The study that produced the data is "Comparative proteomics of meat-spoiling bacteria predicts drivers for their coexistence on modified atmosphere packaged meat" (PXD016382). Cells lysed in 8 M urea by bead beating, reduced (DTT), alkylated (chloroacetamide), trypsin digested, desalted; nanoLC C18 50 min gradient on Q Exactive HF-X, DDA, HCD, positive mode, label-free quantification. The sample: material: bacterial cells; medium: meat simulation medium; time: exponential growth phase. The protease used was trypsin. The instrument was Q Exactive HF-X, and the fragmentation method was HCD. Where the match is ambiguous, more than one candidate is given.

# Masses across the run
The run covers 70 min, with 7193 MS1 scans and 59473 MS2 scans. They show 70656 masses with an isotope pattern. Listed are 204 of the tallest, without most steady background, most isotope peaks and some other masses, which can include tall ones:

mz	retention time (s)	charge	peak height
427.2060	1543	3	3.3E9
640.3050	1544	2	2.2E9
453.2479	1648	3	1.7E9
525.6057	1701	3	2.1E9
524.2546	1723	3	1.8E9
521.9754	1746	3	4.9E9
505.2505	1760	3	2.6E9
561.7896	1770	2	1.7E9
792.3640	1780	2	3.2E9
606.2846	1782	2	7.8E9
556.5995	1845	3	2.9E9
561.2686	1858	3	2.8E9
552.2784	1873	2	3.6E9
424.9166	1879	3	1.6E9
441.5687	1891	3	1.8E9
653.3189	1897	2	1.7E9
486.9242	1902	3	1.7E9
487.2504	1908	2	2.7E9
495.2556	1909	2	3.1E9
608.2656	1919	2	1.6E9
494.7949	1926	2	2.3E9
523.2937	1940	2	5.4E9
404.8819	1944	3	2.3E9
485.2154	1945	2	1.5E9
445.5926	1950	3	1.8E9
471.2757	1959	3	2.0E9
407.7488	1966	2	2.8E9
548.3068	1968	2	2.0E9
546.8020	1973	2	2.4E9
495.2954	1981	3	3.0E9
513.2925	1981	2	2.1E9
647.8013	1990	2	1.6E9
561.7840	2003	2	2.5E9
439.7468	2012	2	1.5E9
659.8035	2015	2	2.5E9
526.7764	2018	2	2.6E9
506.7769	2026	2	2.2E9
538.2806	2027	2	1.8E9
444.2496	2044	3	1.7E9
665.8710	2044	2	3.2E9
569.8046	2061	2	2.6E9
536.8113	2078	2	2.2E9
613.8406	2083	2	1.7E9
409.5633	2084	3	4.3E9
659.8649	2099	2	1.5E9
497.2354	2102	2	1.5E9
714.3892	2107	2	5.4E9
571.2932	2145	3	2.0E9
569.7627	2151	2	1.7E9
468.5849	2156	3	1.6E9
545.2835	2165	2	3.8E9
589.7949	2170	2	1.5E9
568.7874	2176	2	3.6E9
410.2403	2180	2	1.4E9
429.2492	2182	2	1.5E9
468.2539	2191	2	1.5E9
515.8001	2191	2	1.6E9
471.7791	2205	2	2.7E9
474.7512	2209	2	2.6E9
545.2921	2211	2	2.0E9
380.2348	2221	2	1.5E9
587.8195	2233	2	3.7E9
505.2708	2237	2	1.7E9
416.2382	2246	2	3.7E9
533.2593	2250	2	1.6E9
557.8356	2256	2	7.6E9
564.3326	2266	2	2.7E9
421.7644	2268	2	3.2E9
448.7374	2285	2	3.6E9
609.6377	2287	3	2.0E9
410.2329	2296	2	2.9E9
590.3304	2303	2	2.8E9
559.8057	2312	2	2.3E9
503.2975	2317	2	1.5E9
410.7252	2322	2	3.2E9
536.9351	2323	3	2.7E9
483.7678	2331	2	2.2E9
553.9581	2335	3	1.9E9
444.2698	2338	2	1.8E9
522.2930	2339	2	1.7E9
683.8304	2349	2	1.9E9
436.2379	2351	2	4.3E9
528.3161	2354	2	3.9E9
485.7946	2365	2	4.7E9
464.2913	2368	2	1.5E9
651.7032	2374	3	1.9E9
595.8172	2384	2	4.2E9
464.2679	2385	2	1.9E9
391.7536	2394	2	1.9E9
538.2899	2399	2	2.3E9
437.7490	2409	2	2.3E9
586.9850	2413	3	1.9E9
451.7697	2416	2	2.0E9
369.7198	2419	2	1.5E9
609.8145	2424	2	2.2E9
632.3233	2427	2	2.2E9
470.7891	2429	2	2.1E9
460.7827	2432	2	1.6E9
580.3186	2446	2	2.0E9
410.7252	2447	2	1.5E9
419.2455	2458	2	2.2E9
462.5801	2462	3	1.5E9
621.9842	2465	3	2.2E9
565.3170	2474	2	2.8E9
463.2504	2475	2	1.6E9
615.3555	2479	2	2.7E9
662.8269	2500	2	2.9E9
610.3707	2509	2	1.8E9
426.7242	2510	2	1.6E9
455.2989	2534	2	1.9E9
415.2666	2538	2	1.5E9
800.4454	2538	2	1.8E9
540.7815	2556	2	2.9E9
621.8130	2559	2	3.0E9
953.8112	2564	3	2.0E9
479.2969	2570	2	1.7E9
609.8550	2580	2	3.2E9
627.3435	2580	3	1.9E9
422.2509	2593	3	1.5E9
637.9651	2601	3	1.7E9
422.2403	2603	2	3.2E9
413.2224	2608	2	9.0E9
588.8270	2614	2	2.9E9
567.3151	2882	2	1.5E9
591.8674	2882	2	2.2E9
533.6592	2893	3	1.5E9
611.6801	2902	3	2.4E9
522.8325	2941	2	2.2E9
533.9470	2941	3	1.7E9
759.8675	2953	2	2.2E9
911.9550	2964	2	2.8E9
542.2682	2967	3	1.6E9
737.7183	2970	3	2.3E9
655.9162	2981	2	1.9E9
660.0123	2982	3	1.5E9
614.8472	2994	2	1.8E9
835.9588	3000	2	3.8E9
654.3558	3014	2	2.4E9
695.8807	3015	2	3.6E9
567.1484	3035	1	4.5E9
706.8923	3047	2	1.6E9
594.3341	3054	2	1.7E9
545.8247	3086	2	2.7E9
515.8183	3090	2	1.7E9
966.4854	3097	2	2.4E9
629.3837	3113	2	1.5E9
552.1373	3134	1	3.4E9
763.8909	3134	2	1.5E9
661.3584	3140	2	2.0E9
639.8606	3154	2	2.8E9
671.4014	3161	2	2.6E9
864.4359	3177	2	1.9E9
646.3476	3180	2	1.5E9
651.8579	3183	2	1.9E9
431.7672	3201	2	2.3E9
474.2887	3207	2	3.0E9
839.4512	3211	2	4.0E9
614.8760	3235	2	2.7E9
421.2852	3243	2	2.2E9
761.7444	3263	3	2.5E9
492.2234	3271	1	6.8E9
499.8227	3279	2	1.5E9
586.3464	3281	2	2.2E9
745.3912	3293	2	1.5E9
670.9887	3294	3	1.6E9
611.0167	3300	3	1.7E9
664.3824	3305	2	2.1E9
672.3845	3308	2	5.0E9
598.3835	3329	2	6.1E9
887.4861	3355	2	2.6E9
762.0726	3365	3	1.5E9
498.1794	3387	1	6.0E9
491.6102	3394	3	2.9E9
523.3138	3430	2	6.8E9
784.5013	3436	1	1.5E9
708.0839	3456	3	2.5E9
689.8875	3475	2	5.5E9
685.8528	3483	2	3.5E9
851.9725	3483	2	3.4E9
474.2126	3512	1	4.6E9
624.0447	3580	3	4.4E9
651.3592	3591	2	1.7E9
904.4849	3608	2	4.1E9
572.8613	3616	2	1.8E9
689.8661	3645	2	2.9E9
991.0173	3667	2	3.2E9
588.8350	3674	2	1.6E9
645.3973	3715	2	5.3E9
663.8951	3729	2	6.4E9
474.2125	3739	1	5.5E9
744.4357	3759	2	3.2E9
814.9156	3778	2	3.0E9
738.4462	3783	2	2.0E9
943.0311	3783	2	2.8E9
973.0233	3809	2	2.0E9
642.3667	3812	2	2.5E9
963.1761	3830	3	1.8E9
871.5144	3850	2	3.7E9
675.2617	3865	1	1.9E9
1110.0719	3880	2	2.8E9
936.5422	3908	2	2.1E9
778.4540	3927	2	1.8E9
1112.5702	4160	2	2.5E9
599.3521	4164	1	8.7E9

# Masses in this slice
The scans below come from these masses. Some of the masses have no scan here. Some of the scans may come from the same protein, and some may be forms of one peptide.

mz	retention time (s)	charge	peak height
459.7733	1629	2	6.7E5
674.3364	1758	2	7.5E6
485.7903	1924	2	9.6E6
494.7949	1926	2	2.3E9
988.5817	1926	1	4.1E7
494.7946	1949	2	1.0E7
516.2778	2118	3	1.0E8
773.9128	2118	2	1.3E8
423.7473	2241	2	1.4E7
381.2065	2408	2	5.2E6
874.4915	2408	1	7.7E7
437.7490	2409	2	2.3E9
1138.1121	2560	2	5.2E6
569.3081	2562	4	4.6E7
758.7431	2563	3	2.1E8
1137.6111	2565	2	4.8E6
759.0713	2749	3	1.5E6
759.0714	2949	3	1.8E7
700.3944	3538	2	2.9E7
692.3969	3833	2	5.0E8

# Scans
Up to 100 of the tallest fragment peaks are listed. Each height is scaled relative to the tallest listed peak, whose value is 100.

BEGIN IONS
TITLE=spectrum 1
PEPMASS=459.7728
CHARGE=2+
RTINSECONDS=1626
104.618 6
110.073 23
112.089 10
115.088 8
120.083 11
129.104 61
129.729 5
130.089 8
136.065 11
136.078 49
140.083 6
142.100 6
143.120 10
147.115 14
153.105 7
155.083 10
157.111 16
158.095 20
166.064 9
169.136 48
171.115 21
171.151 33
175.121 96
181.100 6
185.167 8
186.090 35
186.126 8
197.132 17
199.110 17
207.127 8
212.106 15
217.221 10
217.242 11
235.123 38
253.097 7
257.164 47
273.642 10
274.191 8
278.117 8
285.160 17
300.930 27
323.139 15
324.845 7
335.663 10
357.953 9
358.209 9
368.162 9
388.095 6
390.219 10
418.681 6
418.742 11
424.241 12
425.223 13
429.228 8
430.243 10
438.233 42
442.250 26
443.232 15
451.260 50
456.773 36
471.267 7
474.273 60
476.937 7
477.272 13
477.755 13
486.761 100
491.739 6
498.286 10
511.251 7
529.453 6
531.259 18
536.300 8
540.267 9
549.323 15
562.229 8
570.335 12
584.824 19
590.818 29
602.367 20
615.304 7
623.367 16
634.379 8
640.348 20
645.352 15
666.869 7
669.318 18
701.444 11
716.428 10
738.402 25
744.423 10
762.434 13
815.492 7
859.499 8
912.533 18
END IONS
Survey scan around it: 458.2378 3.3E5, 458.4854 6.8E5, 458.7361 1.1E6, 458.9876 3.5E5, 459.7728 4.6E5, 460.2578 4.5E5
Ranking: {"RQAAAFVR": "99%"}
Protein: Large ribosomal subunit protein bL17 (rplQ, A0A2R7ZTY5)
Matched peaks:
| m/z | ion |
|---|---|
| 175.12 | y1 |
| 274.19 | y2 |
| 634.38 | y6 |
| 762.43 | y7 |
| 498.29 | b5 |
| 645.35 | b6 |
| 744.42 | b7 |
| 157.11 | y1-18 |
| 158.10 | y1-17 |
| 257.16 | y2-17 |
| 716.43 | a7 |
| 451.26 | parent-17(2+) |
| 112.09 | imm R-17 |
| 120.08 | imm F |

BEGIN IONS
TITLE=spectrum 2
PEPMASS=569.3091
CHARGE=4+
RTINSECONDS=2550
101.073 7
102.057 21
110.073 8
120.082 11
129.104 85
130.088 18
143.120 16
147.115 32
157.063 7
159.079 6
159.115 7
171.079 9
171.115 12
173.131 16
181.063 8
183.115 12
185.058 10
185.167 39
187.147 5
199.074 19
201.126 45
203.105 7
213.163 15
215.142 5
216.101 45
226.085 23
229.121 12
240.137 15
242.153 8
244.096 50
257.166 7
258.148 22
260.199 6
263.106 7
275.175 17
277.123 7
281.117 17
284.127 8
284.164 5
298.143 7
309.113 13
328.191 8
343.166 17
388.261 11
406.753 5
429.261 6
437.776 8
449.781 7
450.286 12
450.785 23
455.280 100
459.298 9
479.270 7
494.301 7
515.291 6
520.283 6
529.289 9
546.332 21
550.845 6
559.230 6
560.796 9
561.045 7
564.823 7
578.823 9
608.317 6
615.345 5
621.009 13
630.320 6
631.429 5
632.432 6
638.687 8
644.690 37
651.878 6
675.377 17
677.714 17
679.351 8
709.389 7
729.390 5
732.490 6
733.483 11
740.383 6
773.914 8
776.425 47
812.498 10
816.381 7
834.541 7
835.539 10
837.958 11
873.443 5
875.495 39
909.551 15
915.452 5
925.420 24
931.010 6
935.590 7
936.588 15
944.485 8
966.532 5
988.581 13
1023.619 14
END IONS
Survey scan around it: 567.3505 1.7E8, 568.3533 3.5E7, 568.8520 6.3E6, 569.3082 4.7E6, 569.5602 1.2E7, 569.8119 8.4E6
Ranking: {"NEVASVKEDGEKIVTESALQK": "99%"}
Protein: Large ribosomal subunit protein bL17 (rplQ, A0A2R7ZTY5)
Matched peaks:
| m/z | ion |
|---|---|
| 147.12 | y1 |
| 275.18 | y2 |
| 388.26 | y3 |
| 459.30 | y4 |
| 546.33 | y5 |
| 675.38 | y6 |
| 776.43 | y7 |
| 875.50 | y8 |
| 988.58 | y9 |
| 651.88 | y12(2+) |
| 709.39 | y13(2+) |
| 773.91 | y14(2+) |
| 837.96 | y15(2+) |
| 931.01 | y17(2+) |
| 621.01 | y17(3+) |
| 966.53 | y18(2+) |
| 644.69 | y18(3+) |
| 677.71 | y19(3+) |
| 244.10 | b2 |
| 343.17 | b3 |
| 129.10 | y1-18 |
| 130.09 | y1-17 |
| 257.17 | y2-18 |
| 258.15 | y2-17 |
| 226.09 | b2-18 |
| 216.10 | a2 |
| 101.07 | imm Q |
| 102.06 | imm E |

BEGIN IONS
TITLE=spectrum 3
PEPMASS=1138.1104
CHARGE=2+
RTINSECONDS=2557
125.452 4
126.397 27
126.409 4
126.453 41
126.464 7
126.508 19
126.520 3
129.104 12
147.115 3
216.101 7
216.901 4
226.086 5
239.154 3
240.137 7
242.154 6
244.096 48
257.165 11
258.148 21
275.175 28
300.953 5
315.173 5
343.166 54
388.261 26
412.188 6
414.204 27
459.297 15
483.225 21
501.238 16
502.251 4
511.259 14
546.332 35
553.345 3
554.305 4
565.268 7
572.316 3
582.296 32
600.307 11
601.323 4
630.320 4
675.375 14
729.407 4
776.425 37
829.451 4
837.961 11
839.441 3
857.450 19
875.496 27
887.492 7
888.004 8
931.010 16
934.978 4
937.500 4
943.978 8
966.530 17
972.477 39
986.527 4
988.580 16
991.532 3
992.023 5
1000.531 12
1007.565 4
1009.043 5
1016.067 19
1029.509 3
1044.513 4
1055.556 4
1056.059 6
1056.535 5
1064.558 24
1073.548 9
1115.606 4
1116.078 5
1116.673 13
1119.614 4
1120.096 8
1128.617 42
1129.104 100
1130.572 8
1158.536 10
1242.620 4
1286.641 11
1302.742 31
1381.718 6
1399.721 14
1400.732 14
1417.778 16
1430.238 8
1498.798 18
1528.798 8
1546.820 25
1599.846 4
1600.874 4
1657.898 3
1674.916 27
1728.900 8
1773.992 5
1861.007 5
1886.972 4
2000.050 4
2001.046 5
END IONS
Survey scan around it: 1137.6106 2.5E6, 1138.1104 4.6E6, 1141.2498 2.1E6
Ranking: {"NEVASVKEDGEKIVTESALQK via the M+1 peak": "99%"}
Protein: Large ribosomal subunit protein bL17 (rplQ, A0A2R7ZTY5)
Matched peaks:
| m/z | ion |
|---|---|
| 147.12 | y1 |
| 275.18 | y2 |
| 388.26 | y3 |
| 459.30 | y4 |
| 546.33 | y5 |
| 675.38 | y6 |
| 776.43 | y7 |
| 875.50 | y8 |
| 988.58 | y9 |
| 1116.67 | y10 |
| 1302.74 | y12 |
| 1417.78 | y13 |
| 1546.82 | y14 |
| 1674.92 | y15 |
| 837.96 | y15(2+) |
| 1773.99 | y16 |
| 887.49 | y16(2+) |
| 1861.01 | y17 |
| 931.01 | y17(2+) |
| 966.53 | y18(2+) |
| 1016.07 | y19(2+) |
| 244.10 | b2 |
| 343.17 | b3 |
| 414.20 | b4 |
| 501.24 | b5 |
| 600.31 | b6 |
| 857.45 | b8 |
| 972.48 | b9 |
| 1029.51 | b10 |
| 1158.54 | b11 |
| 1286.64 | b12 |
| 1399.72 | b13 |
| 1498.80 | b14 |
| 1599.85 | b15 |
| 1728.90 | b16 |
| 1886.97 | b18 |
| 943.98 | b18(2+) |
| 2000.05 | b19 |
| 1000.53 | b19(2+) |
| 1064.56 | b20(2+) |
| 129.10 | y1-18 |
| 257.17 | y2-18 |
| 258.15 | y2-17 |
| 1528.80 | y14-18 |
| 1657.90 | y15-17 |
| 829.45 | y15-17(2+) |
| 226.09 | b2-18 |
| 483.23 | b5-18 |
| 582.30 | b6-18 |
| 839.44 | b8-18 |
| 1381.72 | b13-18 |
| 934.98 | b18-18(2+) |
| 991.53 | b19-18(2+) |
| 992.02 | b19-17(2+) |
| 1055.56 | b20-18(2+) |
| 216.10 | a2 |
| 315.17 | a3 |
| 1128.62 | parent-18(2+) |
| 1129.10 | parent-17(2+) |
| 242.15 | internal LQ |
| 1056.06 | b20-18(2+) M+1 |
| 1400.73 | b13 M+1 |
| 2001.05 | b19 M+1 |

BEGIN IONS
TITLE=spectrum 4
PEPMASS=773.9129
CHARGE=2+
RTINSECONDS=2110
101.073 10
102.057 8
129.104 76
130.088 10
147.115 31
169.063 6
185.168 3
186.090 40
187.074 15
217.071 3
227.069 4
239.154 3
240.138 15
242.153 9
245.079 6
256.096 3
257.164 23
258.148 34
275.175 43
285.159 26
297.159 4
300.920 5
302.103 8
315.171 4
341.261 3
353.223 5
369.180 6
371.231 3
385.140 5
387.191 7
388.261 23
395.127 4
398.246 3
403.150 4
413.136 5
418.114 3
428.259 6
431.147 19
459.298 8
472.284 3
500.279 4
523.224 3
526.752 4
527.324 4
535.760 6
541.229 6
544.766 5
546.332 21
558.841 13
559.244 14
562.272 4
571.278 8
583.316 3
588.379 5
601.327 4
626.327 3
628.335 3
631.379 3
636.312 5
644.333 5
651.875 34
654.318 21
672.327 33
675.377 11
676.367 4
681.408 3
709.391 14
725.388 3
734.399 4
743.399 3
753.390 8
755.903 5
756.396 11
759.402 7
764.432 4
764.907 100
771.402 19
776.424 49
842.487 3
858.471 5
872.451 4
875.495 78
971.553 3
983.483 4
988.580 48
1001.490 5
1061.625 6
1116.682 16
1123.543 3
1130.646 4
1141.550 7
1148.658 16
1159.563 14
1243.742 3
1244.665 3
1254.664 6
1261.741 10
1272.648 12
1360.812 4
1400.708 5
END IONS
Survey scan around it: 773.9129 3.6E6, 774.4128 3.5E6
Relative to scan 2, the neutral mass is about 727.40 Da lighter. The peaks in common include scan 2's y4, y5, y6, y7, y8, y9, y12(2+) and y13(2+).
Ranking: {"EDGEKIVTESALQK": "99%"}
Protein: Large ribosomal subunit protein bL17 (rplQ, A0A2R7ZTY5)
Matched peaks:
| m/z | ion |
|---|---|
| 147.12 | y1 |
| 275.18 | y2 |
| 388.26 | y3 |
| 459.30 | y4 |
| 546.33 | y5 |
| 675.38 | y6 |
| 776.42 | y7 |
| 875.50 | y8 |
| 988.58 | y9 |
| 1116.68 | y10 |
| 558.84 | y10(2+) |
| 651.88 | y12(2+) |
| 709.39 | y13(2+) |
| 245.08 | b2 |
| 302.10 | b3 |
| 431.15 | b4 |
| 559.24 | b5 |
| 672.33 | b6 |
| 771.40 | b7 |
| 872.45 | b8 |
| 1001.49 | b9 |
| 544.77 | b10(2+) |
| 1159.56 | b11 |
| 1272.65 | b12 |
| 1400.71 | b13 |
| 129.10 | y1-18 |
| 130.09 | y1-17 |
| 257.16 | y2-18 |
| 258.15 | y2-17 |
| 371.23 | y3-17 |
| 759.40 | y7-17 |
| 858.47 | y8-17 |
| 971.55 | y9-17 |
| 227.07 | b2-18 |
| 413.14 | b4-18 |
| 541.23 | b5-18 |
| 654.32 | b6-18 |
| 753.39 | b7-18 |
| 983.48 | b9-18 |
| 535.76 | b10-18(2+) |
| 1141.55 | b11-18 |
| 571.28 | b11-18(2+) |
| 102.06 | a1 |
| 403.15 | a4 |
| 644.33 | a6 |
| 743.40 | a7 |
| 764.91 | parent-18(2+) |
| 169.06 | internal GE-18 |
| 187.07 | internal GE |
| 242.15 | internal LQ |
| 297.16 | internal GEK-18 |
| 315.17 | internal GEK |
| 341.26 | internal KIV |
| 428.26 | internal GEKI |
| 101.07 | imm Q |

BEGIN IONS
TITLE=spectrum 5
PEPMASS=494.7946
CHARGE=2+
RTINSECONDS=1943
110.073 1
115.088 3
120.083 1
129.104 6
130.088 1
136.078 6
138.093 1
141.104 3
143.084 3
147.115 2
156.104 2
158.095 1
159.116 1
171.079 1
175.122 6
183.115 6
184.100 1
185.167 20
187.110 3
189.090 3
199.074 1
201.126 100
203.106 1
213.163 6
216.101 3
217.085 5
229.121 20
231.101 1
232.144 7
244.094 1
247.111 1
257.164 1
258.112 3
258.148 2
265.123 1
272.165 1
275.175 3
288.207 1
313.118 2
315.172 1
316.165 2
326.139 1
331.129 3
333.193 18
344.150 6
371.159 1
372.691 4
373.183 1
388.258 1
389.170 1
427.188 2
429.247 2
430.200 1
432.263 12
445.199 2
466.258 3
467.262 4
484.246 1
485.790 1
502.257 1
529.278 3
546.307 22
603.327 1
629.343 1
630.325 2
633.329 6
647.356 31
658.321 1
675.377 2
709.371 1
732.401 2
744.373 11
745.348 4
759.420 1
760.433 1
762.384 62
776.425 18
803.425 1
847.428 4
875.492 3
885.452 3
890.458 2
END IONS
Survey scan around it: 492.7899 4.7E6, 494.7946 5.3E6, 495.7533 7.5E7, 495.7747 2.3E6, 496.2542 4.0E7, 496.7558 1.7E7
Relative to scan 4, the neutral mass is about 558.24 Da lighter. Shared peaks include scan 4's y1, y2, y3, y6, y7 and y8. Shifted by that mass: scan 4's b7 to 213.16 (b2 here).
Ranking: {"IVTESALQK": "90%"}
Protein: Large ribosomal subunit protein bL17 (rplQ, A0A2R7ZTY5)
Matched peaks:
| m/z | ion |
|---|---|
| 147.12 | y1 |
| 275.18 | y2 |
| 388.26 | y3 |
| 675.38 | y6 |
| 776.43 | y7 |
| 875.49 | y8 |
| 213.16 | b2 |
| 129.10 | y1-18 |
| 130.09 | y1-17 |
| 257.16 | y2-18 |
| 258.15 | y2-17 |
| 429.25 | y8-18(2+) |
| 185.17 | a2 |
| 485.79 | parent-18(2+) |
Another precursor seems to contribute: DLDTNVTGR, 2+, precursor 495.75. Ions: y1 175.12, b2 229.12, y2 232.14, y3 333.19, b3 344.15, y4 432.26, b4 445.20, y5 546.31, y6 647.36, y7 762.38

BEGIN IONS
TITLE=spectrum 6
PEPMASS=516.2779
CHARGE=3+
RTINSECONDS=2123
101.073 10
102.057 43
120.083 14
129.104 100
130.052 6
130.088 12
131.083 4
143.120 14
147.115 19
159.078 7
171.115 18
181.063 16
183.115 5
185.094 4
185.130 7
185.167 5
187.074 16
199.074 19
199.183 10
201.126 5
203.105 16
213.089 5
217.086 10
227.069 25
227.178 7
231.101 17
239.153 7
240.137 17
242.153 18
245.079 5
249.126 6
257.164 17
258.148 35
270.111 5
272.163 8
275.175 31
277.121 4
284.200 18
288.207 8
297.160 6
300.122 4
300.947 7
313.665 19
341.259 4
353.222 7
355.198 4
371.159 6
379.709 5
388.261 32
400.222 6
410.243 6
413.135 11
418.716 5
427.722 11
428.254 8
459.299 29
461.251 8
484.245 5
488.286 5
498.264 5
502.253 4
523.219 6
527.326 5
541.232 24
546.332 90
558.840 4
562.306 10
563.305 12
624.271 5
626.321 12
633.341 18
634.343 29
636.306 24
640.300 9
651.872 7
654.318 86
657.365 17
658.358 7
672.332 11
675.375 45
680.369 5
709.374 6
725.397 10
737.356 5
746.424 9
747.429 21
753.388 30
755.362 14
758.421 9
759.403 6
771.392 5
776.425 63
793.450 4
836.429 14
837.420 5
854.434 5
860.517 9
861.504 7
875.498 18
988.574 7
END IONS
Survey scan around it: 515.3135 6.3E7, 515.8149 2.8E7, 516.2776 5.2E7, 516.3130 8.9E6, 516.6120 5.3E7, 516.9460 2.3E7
Same neutral mass as scan 4, at another charge and at about the same time. Shared peaks include that scan's y4, y5, y6, y7, y8, y9, y10(2+) and y12(2+).
Ranking: {"EDGEKIVTESALQK": "99%"}
Protein: Large ribosomal subunit protein bL17 (rplQ, A0A2R7ZTY5)
Matched peaks:
| m/z | ion |
|---|---|
| 147.12 | y1 |
| 275.18 | y2 |
| 388.26 | y3 |
| 459.30 | y4 |
| 546.33 | y5 |
| 675.38 | y6 |
| 776.43 | y7 |
| 875.50 | y8 |
| 988.57 | y9 |
| 558.84 | y10(2+) |
| 651.87 | y12(2+) |
| 245.08 | b2 |
| 672.33 | b6 |
| 771.39 | b7 |
| 129.10 | y1-18 |
| 130.09 | y1-17 |
| 257.16 | y2-18 |
| 258.15 | y2-17 |
| 657.37 | y6-18 |
| 658.36 | y6-17 |
| 758.42 | y7-18 |
| 759.40 | y7-17 |
| 379.71 | y7-18(2+) |
| 227.07 | b2-18 |
| 413.14 | b4-18 |
| 541.23 | b5-18 |
| 654.32 | b6-18 |
| 753.39 | b7-18 |
| 854.43 | b8-18 |
| 427.72 | b8-18(2+) |
| 102.06 | a1 |
| 217.09 | a2 |
| 131.08 | internal SA-28 |
| 159.08 | internal SA |
| 183.12 | internal VT-18 |
| 185.13 | internal AL |
| 187.07 | internal GE |
| 201.13 | internal VT |
| 203.11 | internal TE-28 |
| 213.09 | internal TE-18 |
| 231.10 | internal TE |
| 242.15 | internal LQ |
| 272.16 | internal SAL |
| 341.26 | internal KIV |
| 400.22 | internal SALQ |
| 428.25 | internal GEKI |
| 101.07 | imm Q |
Another precursor seems to contribute: AVIIATGASAR, 2+, precursor 515.31. Ions: b2 171.12, b3 284.20, y5 461.25, y7 633.34, y8 746.42

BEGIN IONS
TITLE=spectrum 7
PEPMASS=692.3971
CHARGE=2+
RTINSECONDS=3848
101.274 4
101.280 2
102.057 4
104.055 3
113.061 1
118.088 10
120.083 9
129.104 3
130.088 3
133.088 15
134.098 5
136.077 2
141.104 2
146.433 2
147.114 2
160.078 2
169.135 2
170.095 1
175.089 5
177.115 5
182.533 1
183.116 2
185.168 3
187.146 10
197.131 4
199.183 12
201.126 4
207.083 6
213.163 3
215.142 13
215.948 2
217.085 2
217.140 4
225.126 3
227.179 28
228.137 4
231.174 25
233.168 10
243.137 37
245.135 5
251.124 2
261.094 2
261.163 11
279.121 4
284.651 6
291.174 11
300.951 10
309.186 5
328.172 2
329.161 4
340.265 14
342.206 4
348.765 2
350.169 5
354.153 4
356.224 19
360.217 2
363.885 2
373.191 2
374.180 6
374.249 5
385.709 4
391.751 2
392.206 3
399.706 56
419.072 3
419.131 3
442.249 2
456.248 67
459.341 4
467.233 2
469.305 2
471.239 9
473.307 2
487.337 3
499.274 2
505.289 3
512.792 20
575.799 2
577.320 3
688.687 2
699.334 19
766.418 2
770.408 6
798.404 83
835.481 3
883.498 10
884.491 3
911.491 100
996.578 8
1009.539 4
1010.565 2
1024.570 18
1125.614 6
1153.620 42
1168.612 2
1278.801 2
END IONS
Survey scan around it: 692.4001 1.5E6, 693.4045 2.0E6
Ranking: {"RGDAAPMVIIELV": "99%"}
Protein: Large ribosomal subunit protein bL17 (rplQ, A0A2R7ZTY5)
Matched peaks:
| m/z | ion |
|---|---|
| 118.09 | y1 |
| 231.17 | y2 |
| 360.22 | y3 |
| 473.31 | y4 |
| 329.16 | b3 |
| 471.24 | b5 |
| 284.65 | b6(2+) |
| 699.33 | b7 |
| 350.17 | b7(2+) |
| 798.40 | b8 |
| 399.71 | b8(2+) |
| 911.49 | b9 |
| 456.25 | b9(2+) |
| 1024.57 | b10 |
| 512.79 | b10(2+) |
| 1153.62 | b11 |
| 577.32 | b11(2+) |
| 213.16 | y2-18 |
| 342.21 | y3-18 |
| 770.41 | a8 |
| 883.50 | a9 |
| 996.58 | a10 |
| 199.18 | internal II-28 |
| 215.14 | internal IE-28 |
| 225.13 | internal IE-18 |
| 227.18 | internal II |
| 243.14 | internal IE |
| 328.17 | internal PMV |
| 356.22 | internal IIE |
| 102.06 | imm E |
| 104.06 | imm M |

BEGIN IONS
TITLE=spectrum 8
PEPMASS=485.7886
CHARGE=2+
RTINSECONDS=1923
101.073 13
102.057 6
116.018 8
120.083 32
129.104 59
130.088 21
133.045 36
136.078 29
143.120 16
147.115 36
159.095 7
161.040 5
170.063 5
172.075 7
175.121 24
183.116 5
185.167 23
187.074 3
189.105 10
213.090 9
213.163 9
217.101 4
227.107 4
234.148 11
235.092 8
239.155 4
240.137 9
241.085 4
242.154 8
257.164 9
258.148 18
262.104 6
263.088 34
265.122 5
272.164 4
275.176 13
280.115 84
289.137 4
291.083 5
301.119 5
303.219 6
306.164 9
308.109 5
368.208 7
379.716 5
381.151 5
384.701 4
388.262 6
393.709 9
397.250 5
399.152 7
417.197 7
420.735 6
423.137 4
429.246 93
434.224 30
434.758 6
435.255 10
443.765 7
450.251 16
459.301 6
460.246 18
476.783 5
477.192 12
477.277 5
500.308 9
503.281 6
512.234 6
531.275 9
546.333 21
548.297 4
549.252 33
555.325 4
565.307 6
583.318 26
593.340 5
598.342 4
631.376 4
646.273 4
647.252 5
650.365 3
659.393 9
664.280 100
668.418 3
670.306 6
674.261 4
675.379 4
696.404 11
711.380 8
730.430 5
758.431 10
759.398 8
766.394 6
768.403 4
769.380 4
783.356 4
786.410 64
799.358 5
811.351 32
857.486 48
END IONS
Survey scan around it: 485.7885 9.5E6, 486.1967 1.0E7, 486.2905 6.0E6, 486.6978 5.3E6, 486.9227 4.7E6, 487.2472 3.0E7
Compared with scan 5, this peptide measures about 18.01 Da lighter. Shared peaks include that scan's b2, y1, y2, y3 and y6. Moved by the same mass: scan 5's y8 to 857.49.
Ranking: {"IVT[Dehydrated]ESALQK": "85%"}
Protein: Large ribosomal subunit protein bL17 (rplQ, A0A2R7ZTY5)
Matched peaks:
| m/z | ion |
|---|---|
| 147.12 | y1 |
| 275.18 | y2 |
| 388.26 | y3 |
| 459.30 | y4 |
| 546.33 | y5 |
| 675.38 | y6 |
| 857.49 | y8 |
| 429.25 | y8(2+) |
| 213.16 | b2 |
| 583.32 | b6 |
| 696.40 | b7 |
| 129.10 | y1-18 |
| 130.09 | y1-17 |
| 257.16 | y2-18 |
| 258.15 | y2-17 |
| 420.74 | y8-17(2+) |
| 565.31 | b6-18 |
| 185.17 | a2 |
| 555.33 | a6 |
| 476.78 | parent-18(2+) |
| 477.28 | parent-17(2+) |
| 272.16 | internal SAL |
| 101.07 | imm Q |
| 102.06 | imm E |

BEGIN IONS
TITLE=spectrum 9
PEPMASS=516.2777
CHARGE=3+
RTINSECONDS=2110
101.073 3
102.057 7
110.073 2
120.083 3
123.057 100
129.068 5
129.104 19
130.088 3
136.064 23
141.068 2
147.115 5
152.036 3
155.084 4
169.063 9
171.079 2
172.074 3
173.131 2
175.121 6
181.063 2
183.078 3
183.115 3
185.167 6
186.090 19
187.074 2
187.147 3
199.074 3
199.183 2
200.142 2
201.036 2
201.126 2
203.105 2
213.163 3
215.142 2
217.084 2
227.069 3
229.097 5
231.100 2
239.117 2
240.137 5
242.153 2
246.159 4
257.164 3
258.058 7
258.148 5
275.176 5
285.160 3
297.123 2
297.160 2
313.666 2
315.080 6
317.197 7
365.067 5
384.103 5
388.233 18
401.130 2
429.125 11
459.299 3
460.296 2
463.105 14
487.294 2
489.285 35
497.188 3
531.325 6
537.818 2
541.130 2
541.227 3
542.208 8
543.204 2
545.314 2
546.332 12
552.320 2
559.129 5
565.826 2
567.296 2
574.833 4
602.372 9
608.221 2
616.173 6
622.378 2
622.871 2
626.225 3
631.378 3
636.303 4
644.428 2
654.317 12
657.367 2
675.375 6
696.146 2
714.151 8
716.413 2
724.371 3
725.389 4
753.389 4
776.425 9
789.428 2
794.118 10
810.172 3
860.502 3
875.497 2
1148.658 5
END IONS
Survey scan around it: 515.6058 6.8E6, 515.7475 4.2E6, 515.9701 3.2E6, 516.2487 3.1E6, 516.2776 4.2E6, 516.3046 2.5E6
The same neutral mass as scan 4, in a different charge state and at about the same time. Recurring here: that scan's y1, y2, y4, y5, y6, y7 and y8.
Ranking: {"EDGEKIVTESALQK": "99%"}
Protein: Large ribosomal subunit protein bL17 (rplQ, A0A2R7ZTY5)
Matched peaks:
| m/z | ion |
|---|---|
| 147.12 | y1 |
| 275.18 | y2 |
| 459.30 | y4 |
| 546.33 | y5 |
| 675.38 | y6 |
| 776.43 | y7 |
| 875.50 | y8 |
| 129.10 | y1-18 |
| 130.09 | y1-17 |
| 257.16 | y2-18 |
| 258.15 | y2-17 |
| 657.37 | y6-18 |
| 227.07 | b2-18 |
| 541.23 | b5-18 |
| 654.32 | b6-18 |
| 753.39 | b7-18 |
| 102.06 | a1 |
| 217.08 | a2 |
| 101.07 | imm Q |

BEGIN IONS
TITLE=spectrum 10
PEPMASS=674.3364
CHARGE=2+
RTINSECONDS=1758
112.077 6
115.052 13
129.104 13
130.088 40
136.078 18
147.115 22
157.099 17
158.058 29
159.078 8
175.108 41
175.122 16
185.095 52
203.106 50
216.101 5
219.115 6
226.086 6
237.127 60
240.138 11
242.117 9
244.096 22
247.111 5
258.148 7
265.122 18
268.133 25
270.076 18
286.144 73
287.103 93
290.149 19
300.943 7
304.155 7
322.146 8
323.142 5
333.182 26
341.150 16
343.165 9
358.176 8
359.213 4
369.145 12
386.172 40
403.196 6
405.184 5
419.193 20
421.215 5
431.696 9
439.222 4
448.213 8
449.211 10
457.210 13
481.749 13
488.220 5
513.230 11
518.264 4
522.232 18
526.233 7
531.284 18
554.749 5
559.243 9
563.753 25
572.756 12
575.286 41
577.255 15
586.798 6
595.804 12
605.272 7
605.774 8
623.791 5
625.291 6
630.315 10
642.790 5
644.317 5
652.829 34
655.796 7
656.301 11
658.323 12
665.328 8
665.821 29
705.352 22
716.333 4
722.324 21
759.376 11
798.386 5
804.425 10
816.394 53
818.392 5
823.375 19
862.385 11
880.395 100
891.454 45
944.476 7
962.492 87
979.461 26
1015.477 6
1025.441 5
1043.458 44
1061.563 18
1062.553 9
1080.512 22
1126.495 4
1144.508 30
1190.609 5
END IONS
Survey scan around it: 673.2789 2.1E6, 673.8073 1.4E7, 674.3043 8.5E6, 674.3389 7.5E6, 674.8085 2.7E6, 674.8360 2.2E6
Ranking: {"[Carbamyl]-NEVASVKEDGEK": "85%"}
Protein: Large ribosomal subunit protein bL17 (rplQ, A0A2R7ZTY5)
Matched peaks:
| m/z | ion |
|---|---|
| 147.12 | y1 |
| 333.18 | y3 |
| 448.21 | y4 |
| 577.26 | y5 |
| 705.35 | y6 |
| 804.43 | y7 |
| 891.45 | y8 |
| 962.49 | y9 |
| 481.75 | y9(2+) |
| 1061.56 | y10 |
| 531.28 | y10(2+) |
| 1190.61 | y11 |
| 595.80 | y11(2+) |
| 158.06 | b1 |
| 287.10 | b2 |
| 386.17 | b3 |
| 457.21 | b4 |
| 1015.48 | b9 |
| 129.10 | y1-18 |
| 130.09 | y1-17 |
| 258.15 | y2-18 |
| 559.24 | y5-18 |
| 944.48 | y9-18 |
| 586.80 | y11-18(2+) |
| 270.08 | b2-17 |
| 369.15 | b3-17 |
| 526.23 | b5-18 |
| 358.18 | a3 |
| 665.33 | parent-18(2+) |
| 665.82 | parent-17(2+) |

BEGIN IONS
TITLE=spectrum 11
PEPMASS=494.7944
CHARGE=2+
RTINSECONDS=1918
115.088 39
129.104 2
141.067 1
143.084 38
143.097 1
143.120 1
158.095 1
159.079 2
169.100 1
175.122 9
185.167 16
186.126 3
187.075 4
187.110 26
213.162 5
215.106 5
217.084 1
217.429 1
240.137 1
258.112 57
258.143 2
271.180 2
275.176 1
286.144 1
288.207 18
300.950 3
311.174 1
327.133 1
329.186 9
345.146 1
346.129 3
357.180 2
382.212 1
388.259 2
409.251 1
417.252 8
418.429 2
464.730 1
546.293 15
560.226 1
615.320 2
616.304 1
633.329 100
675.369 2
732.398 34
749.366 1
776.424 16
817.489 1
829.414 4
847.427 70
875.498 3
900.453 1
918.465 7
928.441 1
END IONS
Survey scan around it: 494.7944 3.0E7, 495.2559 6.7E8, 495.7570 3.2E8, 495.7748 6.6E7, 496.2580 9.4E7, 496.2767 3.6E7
Same precursor as scan 5 and at about the same time. Shared peaks include that scan's b2, y2, y3, y6, y7 and y8.
Ranking: {"IVTESALQK": "90%"}
Protein: Large ribosomal subunit protein bL17 (rplQ, A0A2R7ZTY5)
Matched peaks:
| m/z | ion |
|---|---|
| 275.18 | y2 |
| 388.26 | y3 |
| 675.37 | y6 |
| 776.42 | y7 |
| 875.50 | y8 |
| 213.16 | b2 |
| 129.10 | y1-18 |
| 258.14 | y2-17 |
| 329.19 | y6-18(2+) |
| 185.17 | a2 |
Another precursor seems to contribute: AADVSEEIR, 2+, precursor 495.26. Ions: b2 143.08, y1 175.12, b3 258.11, y2 288.21, b4 357.18, y3 417.25, y4 546.29, y5 633.33, y6 732.40, y7 847.43, y8 918.47

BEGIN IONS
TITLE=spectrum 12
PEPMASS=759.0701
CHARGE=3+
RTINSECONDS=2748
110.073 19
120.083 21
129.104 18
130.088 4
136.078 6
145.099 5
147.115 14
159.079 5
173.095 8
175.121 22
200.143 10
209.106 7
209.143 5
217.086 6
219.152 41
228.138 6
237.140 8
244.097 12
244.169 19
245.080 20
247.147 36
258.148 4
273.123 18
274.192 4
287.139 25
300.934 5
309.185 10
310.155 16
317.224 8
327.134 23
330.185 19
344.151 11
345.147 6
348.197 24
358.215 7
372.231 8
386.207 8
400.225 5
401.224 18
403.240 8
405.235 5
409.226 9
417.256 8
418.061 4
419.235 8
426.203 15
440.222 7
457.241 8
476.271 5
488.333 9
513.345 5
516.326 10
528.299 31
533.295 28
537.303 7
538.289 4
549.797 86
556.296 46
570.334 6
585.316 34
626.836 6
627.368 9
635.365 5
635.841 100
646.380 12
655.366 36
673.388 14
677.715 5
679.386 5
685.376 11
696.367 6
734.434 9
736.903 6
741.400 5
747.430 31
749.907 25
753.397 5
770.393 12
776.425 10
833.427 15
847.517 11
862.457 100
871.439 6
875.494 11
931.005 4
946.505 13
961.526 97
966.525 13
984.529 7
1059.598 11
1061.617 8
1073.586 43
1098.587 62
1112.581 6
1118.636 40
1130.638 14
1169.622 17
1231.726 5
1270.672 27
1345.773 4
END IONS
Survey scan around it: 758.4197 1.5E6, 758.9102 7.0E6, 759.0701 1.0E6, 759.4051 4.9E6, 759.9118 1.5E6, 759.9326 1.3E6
Against scan 2, the neutral mass is about 0.98 Da heavier. The peaks in common include that scan's y1, y7, y8, y17(2+), y18(2+) and y19(3+). Shifted by that mass: scan 2's b2 to 245.08, b3 to 344.15.
Ranking: {"N[Deamidated]EVASVKEDGEKIVTESALQK": "55%"}
Protein: Large ribosomal subunit protein bL17 (rplQ, A0A2R7ZTY5), if the peptide is right
Matched peaks:
| m/z | ion |
|---|---|
| 147.12 | y1 |
| 776.43 | y7 |
| 875.49 | y8 |
| 931.01 | y17(2+) |
| 966.53 | y18(2+) |
| 677.72 | y19(3+) |
| 245.08 | b2 |
| 344.15 | b3 |
| 129.10 | y1-18 |
| 130.09 | y1-17 |
| 258.15 | y2-17 |
| 217.09 | a2 |
| 753.40 | parent-17(3+) |

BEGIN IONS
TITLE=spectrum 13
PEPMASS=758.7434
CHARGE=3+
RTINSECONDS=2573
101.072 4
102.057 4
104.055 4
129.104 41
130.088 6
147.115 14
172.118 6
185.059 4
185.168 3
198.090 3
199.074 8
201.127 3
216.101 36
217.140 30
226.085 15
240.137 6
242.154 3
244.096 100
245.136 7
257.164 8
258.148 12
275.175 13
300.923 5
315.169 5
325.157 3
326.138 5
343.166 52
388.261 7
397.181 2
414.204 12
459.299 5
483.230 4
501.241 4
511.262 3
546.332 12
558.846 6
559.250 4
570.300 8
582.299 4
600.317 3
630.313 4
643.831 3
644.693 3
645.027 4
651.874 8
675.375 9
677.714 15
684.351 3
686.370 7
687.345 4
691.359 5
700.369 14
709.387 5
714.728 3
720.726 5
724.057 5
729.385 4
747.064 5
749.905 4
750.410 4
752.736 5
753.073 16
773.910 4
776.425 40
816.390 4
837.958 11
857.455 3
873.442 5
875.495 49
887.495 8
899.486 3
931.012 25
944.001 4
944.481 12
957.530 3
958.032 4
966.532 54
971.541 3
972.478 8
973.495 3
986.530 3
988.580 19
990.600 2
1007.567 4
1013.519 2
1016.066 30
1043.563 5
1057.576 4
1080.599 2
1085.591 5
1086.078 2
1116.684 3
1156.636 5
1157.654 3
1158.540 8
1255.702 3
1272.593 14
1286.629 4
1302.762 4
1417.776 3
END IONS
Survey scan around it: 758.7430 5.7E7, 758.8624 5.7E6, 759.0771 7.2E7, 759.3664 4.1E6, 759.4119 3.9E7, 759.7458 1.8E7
The same neutral mass as scan 2, at another charge and at about the same time. Recurring here: scan 2's y12(2+), y13(2+), y14(2+), y15(2+), y17(2+), y18(2+), y18(3+) and y19(3+).
Ranking: {"NEVASVKEDGEKIVTESALQK": "99%"}
Protein: Large ribosomal subunit protein bL17 (rplQ, A0A2R7ZTY5)
Matched peaks:
| m/z | ion |
|---|---|
| 147.12 | y1 |
| 275.18 | y2 |
| 388.26 | y3 |
| 459.30 | y4 |
| 546.33 | y5 |
| 675.38 | y6 |
| 776.43 | y7 |
| 875.50 | y8 |
| 988.58 | y9 |
| 1116.68 | y10 |
| 558.85 | y10(2+) |
| 651.87 | y12(2+) |
| 1417.78 | y13 |
| 709.39 | y13(2+) |
| 773.91 | y14(2+) |
| 837.96 | y15(2+) |
| 887.50 | y16(2+) |
| 931.01 | y17(2+) |
| 966.53 | y18(2+) |
| 644.69 | y18(3+) |
| 1016.07 | y19(2+) |
| 677.71 | y19(3+) |
| 720.73 | y20(3+) |
| 244.10 | b2 |
| 343.17 | b3 |
| 414.20 | b4 |
| 501.24 | b5 |
| 857.46 | b8 |
| 972.48 | b9 |
| 1158.54 | b11 |
| 1286.63 | b12 |
| 700.37 | b13(2+) |
| 749.91 | b14(2+) |
| 129.10 | y1-18 |
| 130.09 | y1-17 |
| 257.16 | y2-18 |
| 258.15 | y2-17 |
| 957.53 | y18-18(2+) |
| 226.09 | b2-18 |
| 325.16 | b3-18 |
| 326.14 | b3-17 |
| 397.18 | b4-17 |
| 483.23 | b5-18 |
| 582.30 | b6-18 |
| 691.36 | b13-18(2+) |
| 216.10 | a2 |
| 315.17 | a3 |
| 944.48 | a9 |
| 752.74 | parent-18(3+) |
| 753.07 | parent-17(3+) |
| 201.13 | internal VT |
| 242.15 | internal LQ |
| 101.07 | imm Q |
| 102.06 | imm E |
| 645.03 | y18(3+) M+1 |
| 750.41 | b14(2+) M+1 |
| 958.03 | y18-18(2+) M+1 |

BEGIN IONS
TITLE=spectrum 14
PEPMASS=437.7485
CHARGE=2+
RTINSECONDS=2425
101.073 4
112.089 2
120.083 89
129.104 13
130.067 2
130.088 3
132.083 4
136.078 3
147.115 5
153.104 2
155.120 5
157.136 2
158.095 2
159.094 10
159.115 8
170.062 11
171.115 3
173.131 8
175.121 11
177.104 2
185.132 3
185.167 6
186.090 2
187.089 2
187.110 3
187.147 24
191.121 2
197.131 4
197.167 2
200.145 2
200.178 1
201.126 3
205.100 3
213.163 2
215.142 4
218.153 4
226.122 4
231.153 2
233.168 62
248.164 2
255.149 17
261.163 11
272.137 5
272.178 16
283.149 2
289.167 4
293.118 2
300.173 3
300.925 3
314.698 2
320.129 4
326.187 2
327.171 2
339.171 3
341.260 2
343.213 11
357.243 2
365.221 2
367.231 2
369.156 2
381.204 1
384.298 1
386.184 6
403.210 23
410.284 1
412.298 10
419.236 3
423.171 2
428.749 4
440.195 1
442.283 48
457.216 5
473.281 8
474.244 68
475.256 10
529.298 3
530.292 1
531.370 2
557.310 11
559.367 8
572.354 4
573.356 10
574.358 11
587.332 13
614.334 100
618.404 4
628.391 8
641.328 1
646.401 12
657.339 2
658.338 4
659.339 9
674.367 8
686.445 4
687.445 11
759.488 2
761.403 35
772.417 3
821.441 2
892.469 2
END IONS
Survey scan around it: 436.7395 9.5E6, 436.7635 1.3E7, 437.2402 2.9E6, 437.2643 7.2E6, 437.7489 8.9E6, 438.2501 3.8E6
Ranking: {"LFGDVAPR": "99%"}
Protein: Large ribosomal subunit protein bL17 (rplQ, A0A2R7ZTY5)
Matched peaks:
| m/z | ion |
|---|---|
| 175.12 | y1 |
| 272.18 | y2 |
| 343.21 | y3 |
| 442.28 | y4 |
| 557.31 | y5 |
| 614.33 | y6 |
| 761.40 | y7 |
| 381.20 | y7(2+) |
| 261.16 | b2 |
| 158.10 | y1-17 |
| 255.15 | y2-17 |
| 326.19 | y3-17 |
| 300.17 | b3-18 |
| 233.17 | a2 |
| 171.12 | internal VA |
| 177.10 | internal FG-28 |
| 205.10 | internal FG |
| 320.13 | internal FGD |
| 112.09 | imm R-17 |
| 120.08 | imm F |

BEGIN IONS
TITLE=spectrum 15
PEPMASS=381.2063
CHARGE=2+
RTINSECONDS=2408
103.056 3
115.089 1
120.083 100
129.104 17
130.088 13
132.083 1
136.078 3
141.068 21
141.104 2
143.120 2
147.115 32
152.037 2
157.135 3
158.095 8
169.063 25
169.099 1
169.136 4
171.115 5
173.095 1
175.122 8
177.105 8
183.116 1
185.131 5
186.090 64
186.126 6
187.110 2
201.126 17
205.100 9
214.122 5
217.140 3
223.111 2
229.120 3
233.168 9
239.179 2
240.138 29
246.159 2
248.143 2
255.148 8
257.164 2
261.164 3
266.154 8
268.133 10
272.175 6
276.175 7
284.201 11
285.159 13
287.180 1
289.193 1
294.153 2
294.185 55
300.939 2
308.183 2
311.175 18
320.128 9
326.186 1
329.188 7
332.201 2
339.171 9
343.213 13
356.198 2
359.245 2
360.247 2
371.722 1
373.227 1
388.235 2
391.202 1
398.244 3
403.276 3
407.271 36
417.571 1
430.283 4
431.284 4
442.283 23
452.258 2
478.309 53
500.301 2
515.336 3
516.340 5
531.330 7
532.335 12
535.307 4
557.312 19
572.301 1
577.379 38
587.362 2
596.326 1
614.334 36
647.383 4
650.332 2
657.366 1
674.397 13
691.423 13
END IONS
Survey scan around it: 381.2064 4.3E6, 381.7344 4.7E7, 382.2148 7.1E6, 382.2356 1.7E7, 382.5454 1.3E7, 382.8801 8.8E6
Relative to scan 14, this peptide measures about 113.08 Da lighter. The two peak together, so the shorter may have broken off the longer in the ion source. Shared peaks include that scan's y1, y2, y3, y4, y5 and y6.
Ranking: {"FGDVAPR": "99%"}
Protein: Large ribosomal subunit protein bL17 (rplQ, A0A2R7ZTY5)
Matched peaks:
| m/z | ion |
|---|---|
| 175.12 | y1 |
| 272.18 | y2 |
| 343.21 | y3 |
| 442.28 | y4 |
| 557.31 | y5 |
| 614.33 | y6 |
| 205.10 | b2 |
| 320.13 | b3 |
| 158.10 | y1-17 |
| 255.15 | y2-17 |
| 326.19 | y3-17 |
| 596.33 | y6-18 |
| 177.11 | a2 |
| 120.08 | imm F |

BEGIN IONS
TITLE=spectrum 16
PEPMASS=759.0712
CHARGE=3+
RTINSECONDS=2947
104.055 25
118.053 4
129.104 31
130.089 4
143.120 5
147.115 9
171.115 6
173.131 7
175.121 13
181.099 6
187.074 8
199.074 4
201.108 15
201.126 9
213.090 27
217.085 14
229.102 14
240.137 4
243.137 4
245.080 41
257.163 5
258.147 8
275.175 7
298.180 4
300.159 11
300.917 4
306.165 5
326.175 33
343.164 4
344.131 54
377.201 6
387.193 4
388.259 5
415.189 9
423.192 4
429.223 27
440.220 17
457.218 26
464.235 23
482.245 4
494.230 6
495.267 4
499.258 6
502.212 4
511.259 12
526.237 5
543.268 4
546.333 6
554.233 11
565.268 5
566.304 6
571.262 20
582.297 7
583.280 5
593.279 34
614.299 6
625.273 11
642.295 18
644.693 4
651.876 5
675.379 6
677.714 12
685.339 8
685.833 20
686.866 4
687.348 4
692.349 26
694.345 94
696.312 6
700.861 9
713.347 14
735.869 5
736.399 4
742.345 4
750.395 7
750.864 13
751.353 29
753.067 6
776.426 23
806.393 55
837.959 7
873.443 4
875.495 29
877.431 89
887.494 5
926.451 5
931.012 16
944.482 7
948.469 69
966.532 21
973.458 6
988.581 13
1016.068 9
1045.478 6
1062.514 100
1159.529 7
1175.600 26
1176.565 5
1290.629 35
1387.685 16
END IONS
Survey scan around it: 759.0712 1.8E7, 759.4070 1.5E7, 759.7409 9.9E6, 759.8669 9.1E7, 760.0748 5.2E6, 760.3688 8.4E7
Compared with scan 13, the neutral mass is about 0.98 Da heavier. Recurring here: scan 13's y12(2+), y15(2+), y16(2+), y17(2+), y18(2+), y18(3+), y19(2+) and y19(3+). Moved by the same mass, divided by the ion's charge: scan 13's b2 to 245.08, b4 to 415.19, b9 to 973.46, b11 to 1159.53, b13(2+) to 700.86.
Ranking: {"N[Deamidated]EVASVKEDGEKIVTESALQK": "98%"}
Protein: Large ribosomal subunit protein bL17 (rplQ, A0A2R7ZTY5)
Matched peaks:
| m/z | ion |
|---|---|
| 147.12 | y1 |
| 275.18 | y2 |
| 388.26 | y3 |
| 546.33 | y5 |
| 675.38 | y6 |
| 776.43 | y7 |
| 875.50 | y8 |
| 988.58 | y9 |
| 651.88 | y12(2+) |
| 837.96 | y15(2+) |
| 887.49 | y16(2+) |
| 931.01 | y17(2+) |
| 966.53 | y18(2+) |
| 644.69 | y18(3+) |
| 1016.07 | y19(2+) |
| 677.71 | y19(3+) |
| 245.08 | b2 |
| 415.19 | b4 |
| 973.46 | b9 |
| 1159.53 | b11 |
| 700.86 | b13(2+) |
| 750.40 | b14(2+) |
| 944.48 | b18(2+) |
| 129.10 | y1-18 |
| 130.09 | y1-17 |
| 257.16 | y2-18 |
| 258.15 | y2-17 |
| 583.28 | b6-18 |
| 571.26 | b11-18(2+) |
| 692.35 | b13-17(2+) |
| 217.09 | a2 |
| 387.19 | a4 |
| 753.07 | parent-18(3+) |

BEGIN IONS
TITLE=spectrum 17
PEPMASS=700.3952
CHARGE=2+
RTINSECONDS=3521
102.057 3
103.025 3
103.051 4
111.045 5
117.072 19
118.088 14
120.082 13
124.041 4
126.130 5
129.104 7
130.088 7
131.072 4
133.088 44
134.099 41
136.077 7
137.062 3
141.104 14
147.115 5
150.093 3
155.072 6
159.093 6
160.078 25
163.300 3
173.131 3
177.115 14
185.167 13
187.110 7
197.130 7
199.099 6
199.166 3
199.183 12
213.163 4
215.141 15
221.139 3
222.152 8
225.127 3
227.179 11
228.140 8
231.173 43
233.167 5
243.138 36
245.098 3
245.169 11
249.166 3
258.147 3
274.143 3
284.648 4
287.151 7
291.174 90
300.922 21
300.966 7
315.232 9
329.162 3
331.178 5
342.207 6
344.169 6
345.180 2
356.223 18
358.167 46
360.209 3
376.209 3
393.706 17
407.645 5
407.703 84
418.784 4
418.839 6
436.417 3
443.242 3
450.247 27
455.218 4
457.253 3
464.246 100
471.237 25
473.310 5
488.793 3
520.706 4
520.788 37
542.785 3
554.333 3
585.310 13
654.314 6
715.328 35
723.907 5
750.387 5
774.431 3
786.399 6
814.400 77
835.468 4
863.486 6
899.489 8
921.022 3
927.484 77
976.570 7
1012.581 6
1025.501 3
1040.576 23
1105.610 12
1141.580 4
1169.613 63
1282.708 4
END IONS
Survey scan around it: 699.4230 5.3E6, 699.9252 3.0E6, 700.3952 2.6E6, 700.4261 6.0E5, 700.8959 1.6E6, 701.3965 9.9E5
Compared with scan 7, this peptide measures about 16.00 Da heavier. Shared peaks include that scan's b3, b5, b6(2+), y1 and y2. Moved by the same mass, divided by the ion's charge: that scan's b7 to 715.33, b7(2+) to 358.17, b8 to 814.40, b8(2+) to 407.70, b9 to 927.48.
Ranking: {"RGDAAPM[Oxidation]VIIELV": "99%"}
Protein: Large ribosomal subunit protein bL17 (rplQ, A0A2R7ZTY5)
Matched peaks:
| m/z | ion |
|---|---|
| 118.09 | y1 |
| 231.17 | y2 |
| 329.16 | b3 |
| 471.24 | b5 |
| 284.65 | b6(2+) |
| 715.33 | b7 |
| 358.17 | b7(2+) |
| 814.40 | b8 |
| 407.70 | b8(2+) |
| 927.48 | b9 |
| 464.25 | b9(2+) |
| 1040.58 | b10 |
| 520.79 | b10(2+) |
| 1169.61 | b11 |
| 585.31 | b11(2+) |
| 1282.71 | b12 |
| 213.16 | y2-18 |
| 342.21 | y3-18 |
| 863.49 | b9-64 |
| 976.57 | b10-64 |
| 1105.61 | b11-64 |
| 443.24 | a5 |
| 786.40 | a8 |
| 899.49 | a9 |
| 1012.58 | a10 |
| 199.18 | internal II-28 |
| 215.14 | internal IE-28 |
| 225.13 | internal IE-18 |
| 227.18 | internal II |
| 243.14 | internal IE |
| 245.10 | internal PM[Oxidation] |
| 344.17 | internal PM[Oxidation]V |
| 356.22 | internal IIE |
| 457.25 | internal PM[Oxidation]VI |
| 102.06 | imm E |

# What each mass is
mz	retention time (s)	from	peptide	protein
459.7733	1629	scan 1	RQAAAFVR	rplQ
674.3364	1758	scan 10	[Carbamyl]-NEVASVKEDGEK	rplQ
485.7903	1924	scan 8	IVT[Dehydrated]ESALQK	rplQ
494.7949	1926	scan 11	IVTESALQK	rplQ
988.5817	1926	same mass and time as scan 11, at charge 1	IVTESALQK	rplQ
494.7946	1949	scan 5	IVTESALQK	rplQ
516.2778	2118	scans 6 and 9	EDGEKIVTESALQK	rplQ
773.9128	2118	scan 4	EDGEKIVTESALQK	rplQ
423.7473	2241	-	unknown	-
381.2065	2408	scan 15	FGDVAPR	rplQ
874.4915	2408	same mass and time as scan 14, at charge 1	LFGDVAPR	rplQ
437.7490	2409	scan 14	LFGDVAPR	rplQ
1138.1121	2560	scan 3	NEVASVKEDGEKIVTESALQK via the M+1 peak	rplQ
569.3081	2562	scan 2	NEVASVKEDGEKIVTESALQK	rplQ
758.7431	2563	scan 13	NEVASVKEDGEKIVTESALQK	rplQ
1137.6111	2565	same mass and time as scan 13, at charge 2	NEVASVKEDGEKIVTESALQK	rplQ
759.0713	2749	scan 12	N[Deamidated]EVASVKEDGEKIVTESALQK (uncertain)	rplQ, if the peptide is right
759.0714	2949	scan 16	N[Deamidated]EVASVKEDGEKIVTESALQK	rplQ
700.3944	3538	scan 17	RGDAAPM[Oxidation]VIIELV	rplQ
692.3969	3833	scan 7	RGDAAPMVIIELV	rplQ

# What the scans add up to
- Scans 1, 2, 3, 4, 5, 6, 7, 8, 9, 10, 11, 13, 14, 15, 16 and 17: 8 peptides of Large ribosomal subunit protein bL17 (rplQ, A0A2R7ZTY5). These scans cover residues 60-96 and 114-126 of its 126 residues. Scan 12 may belong here too.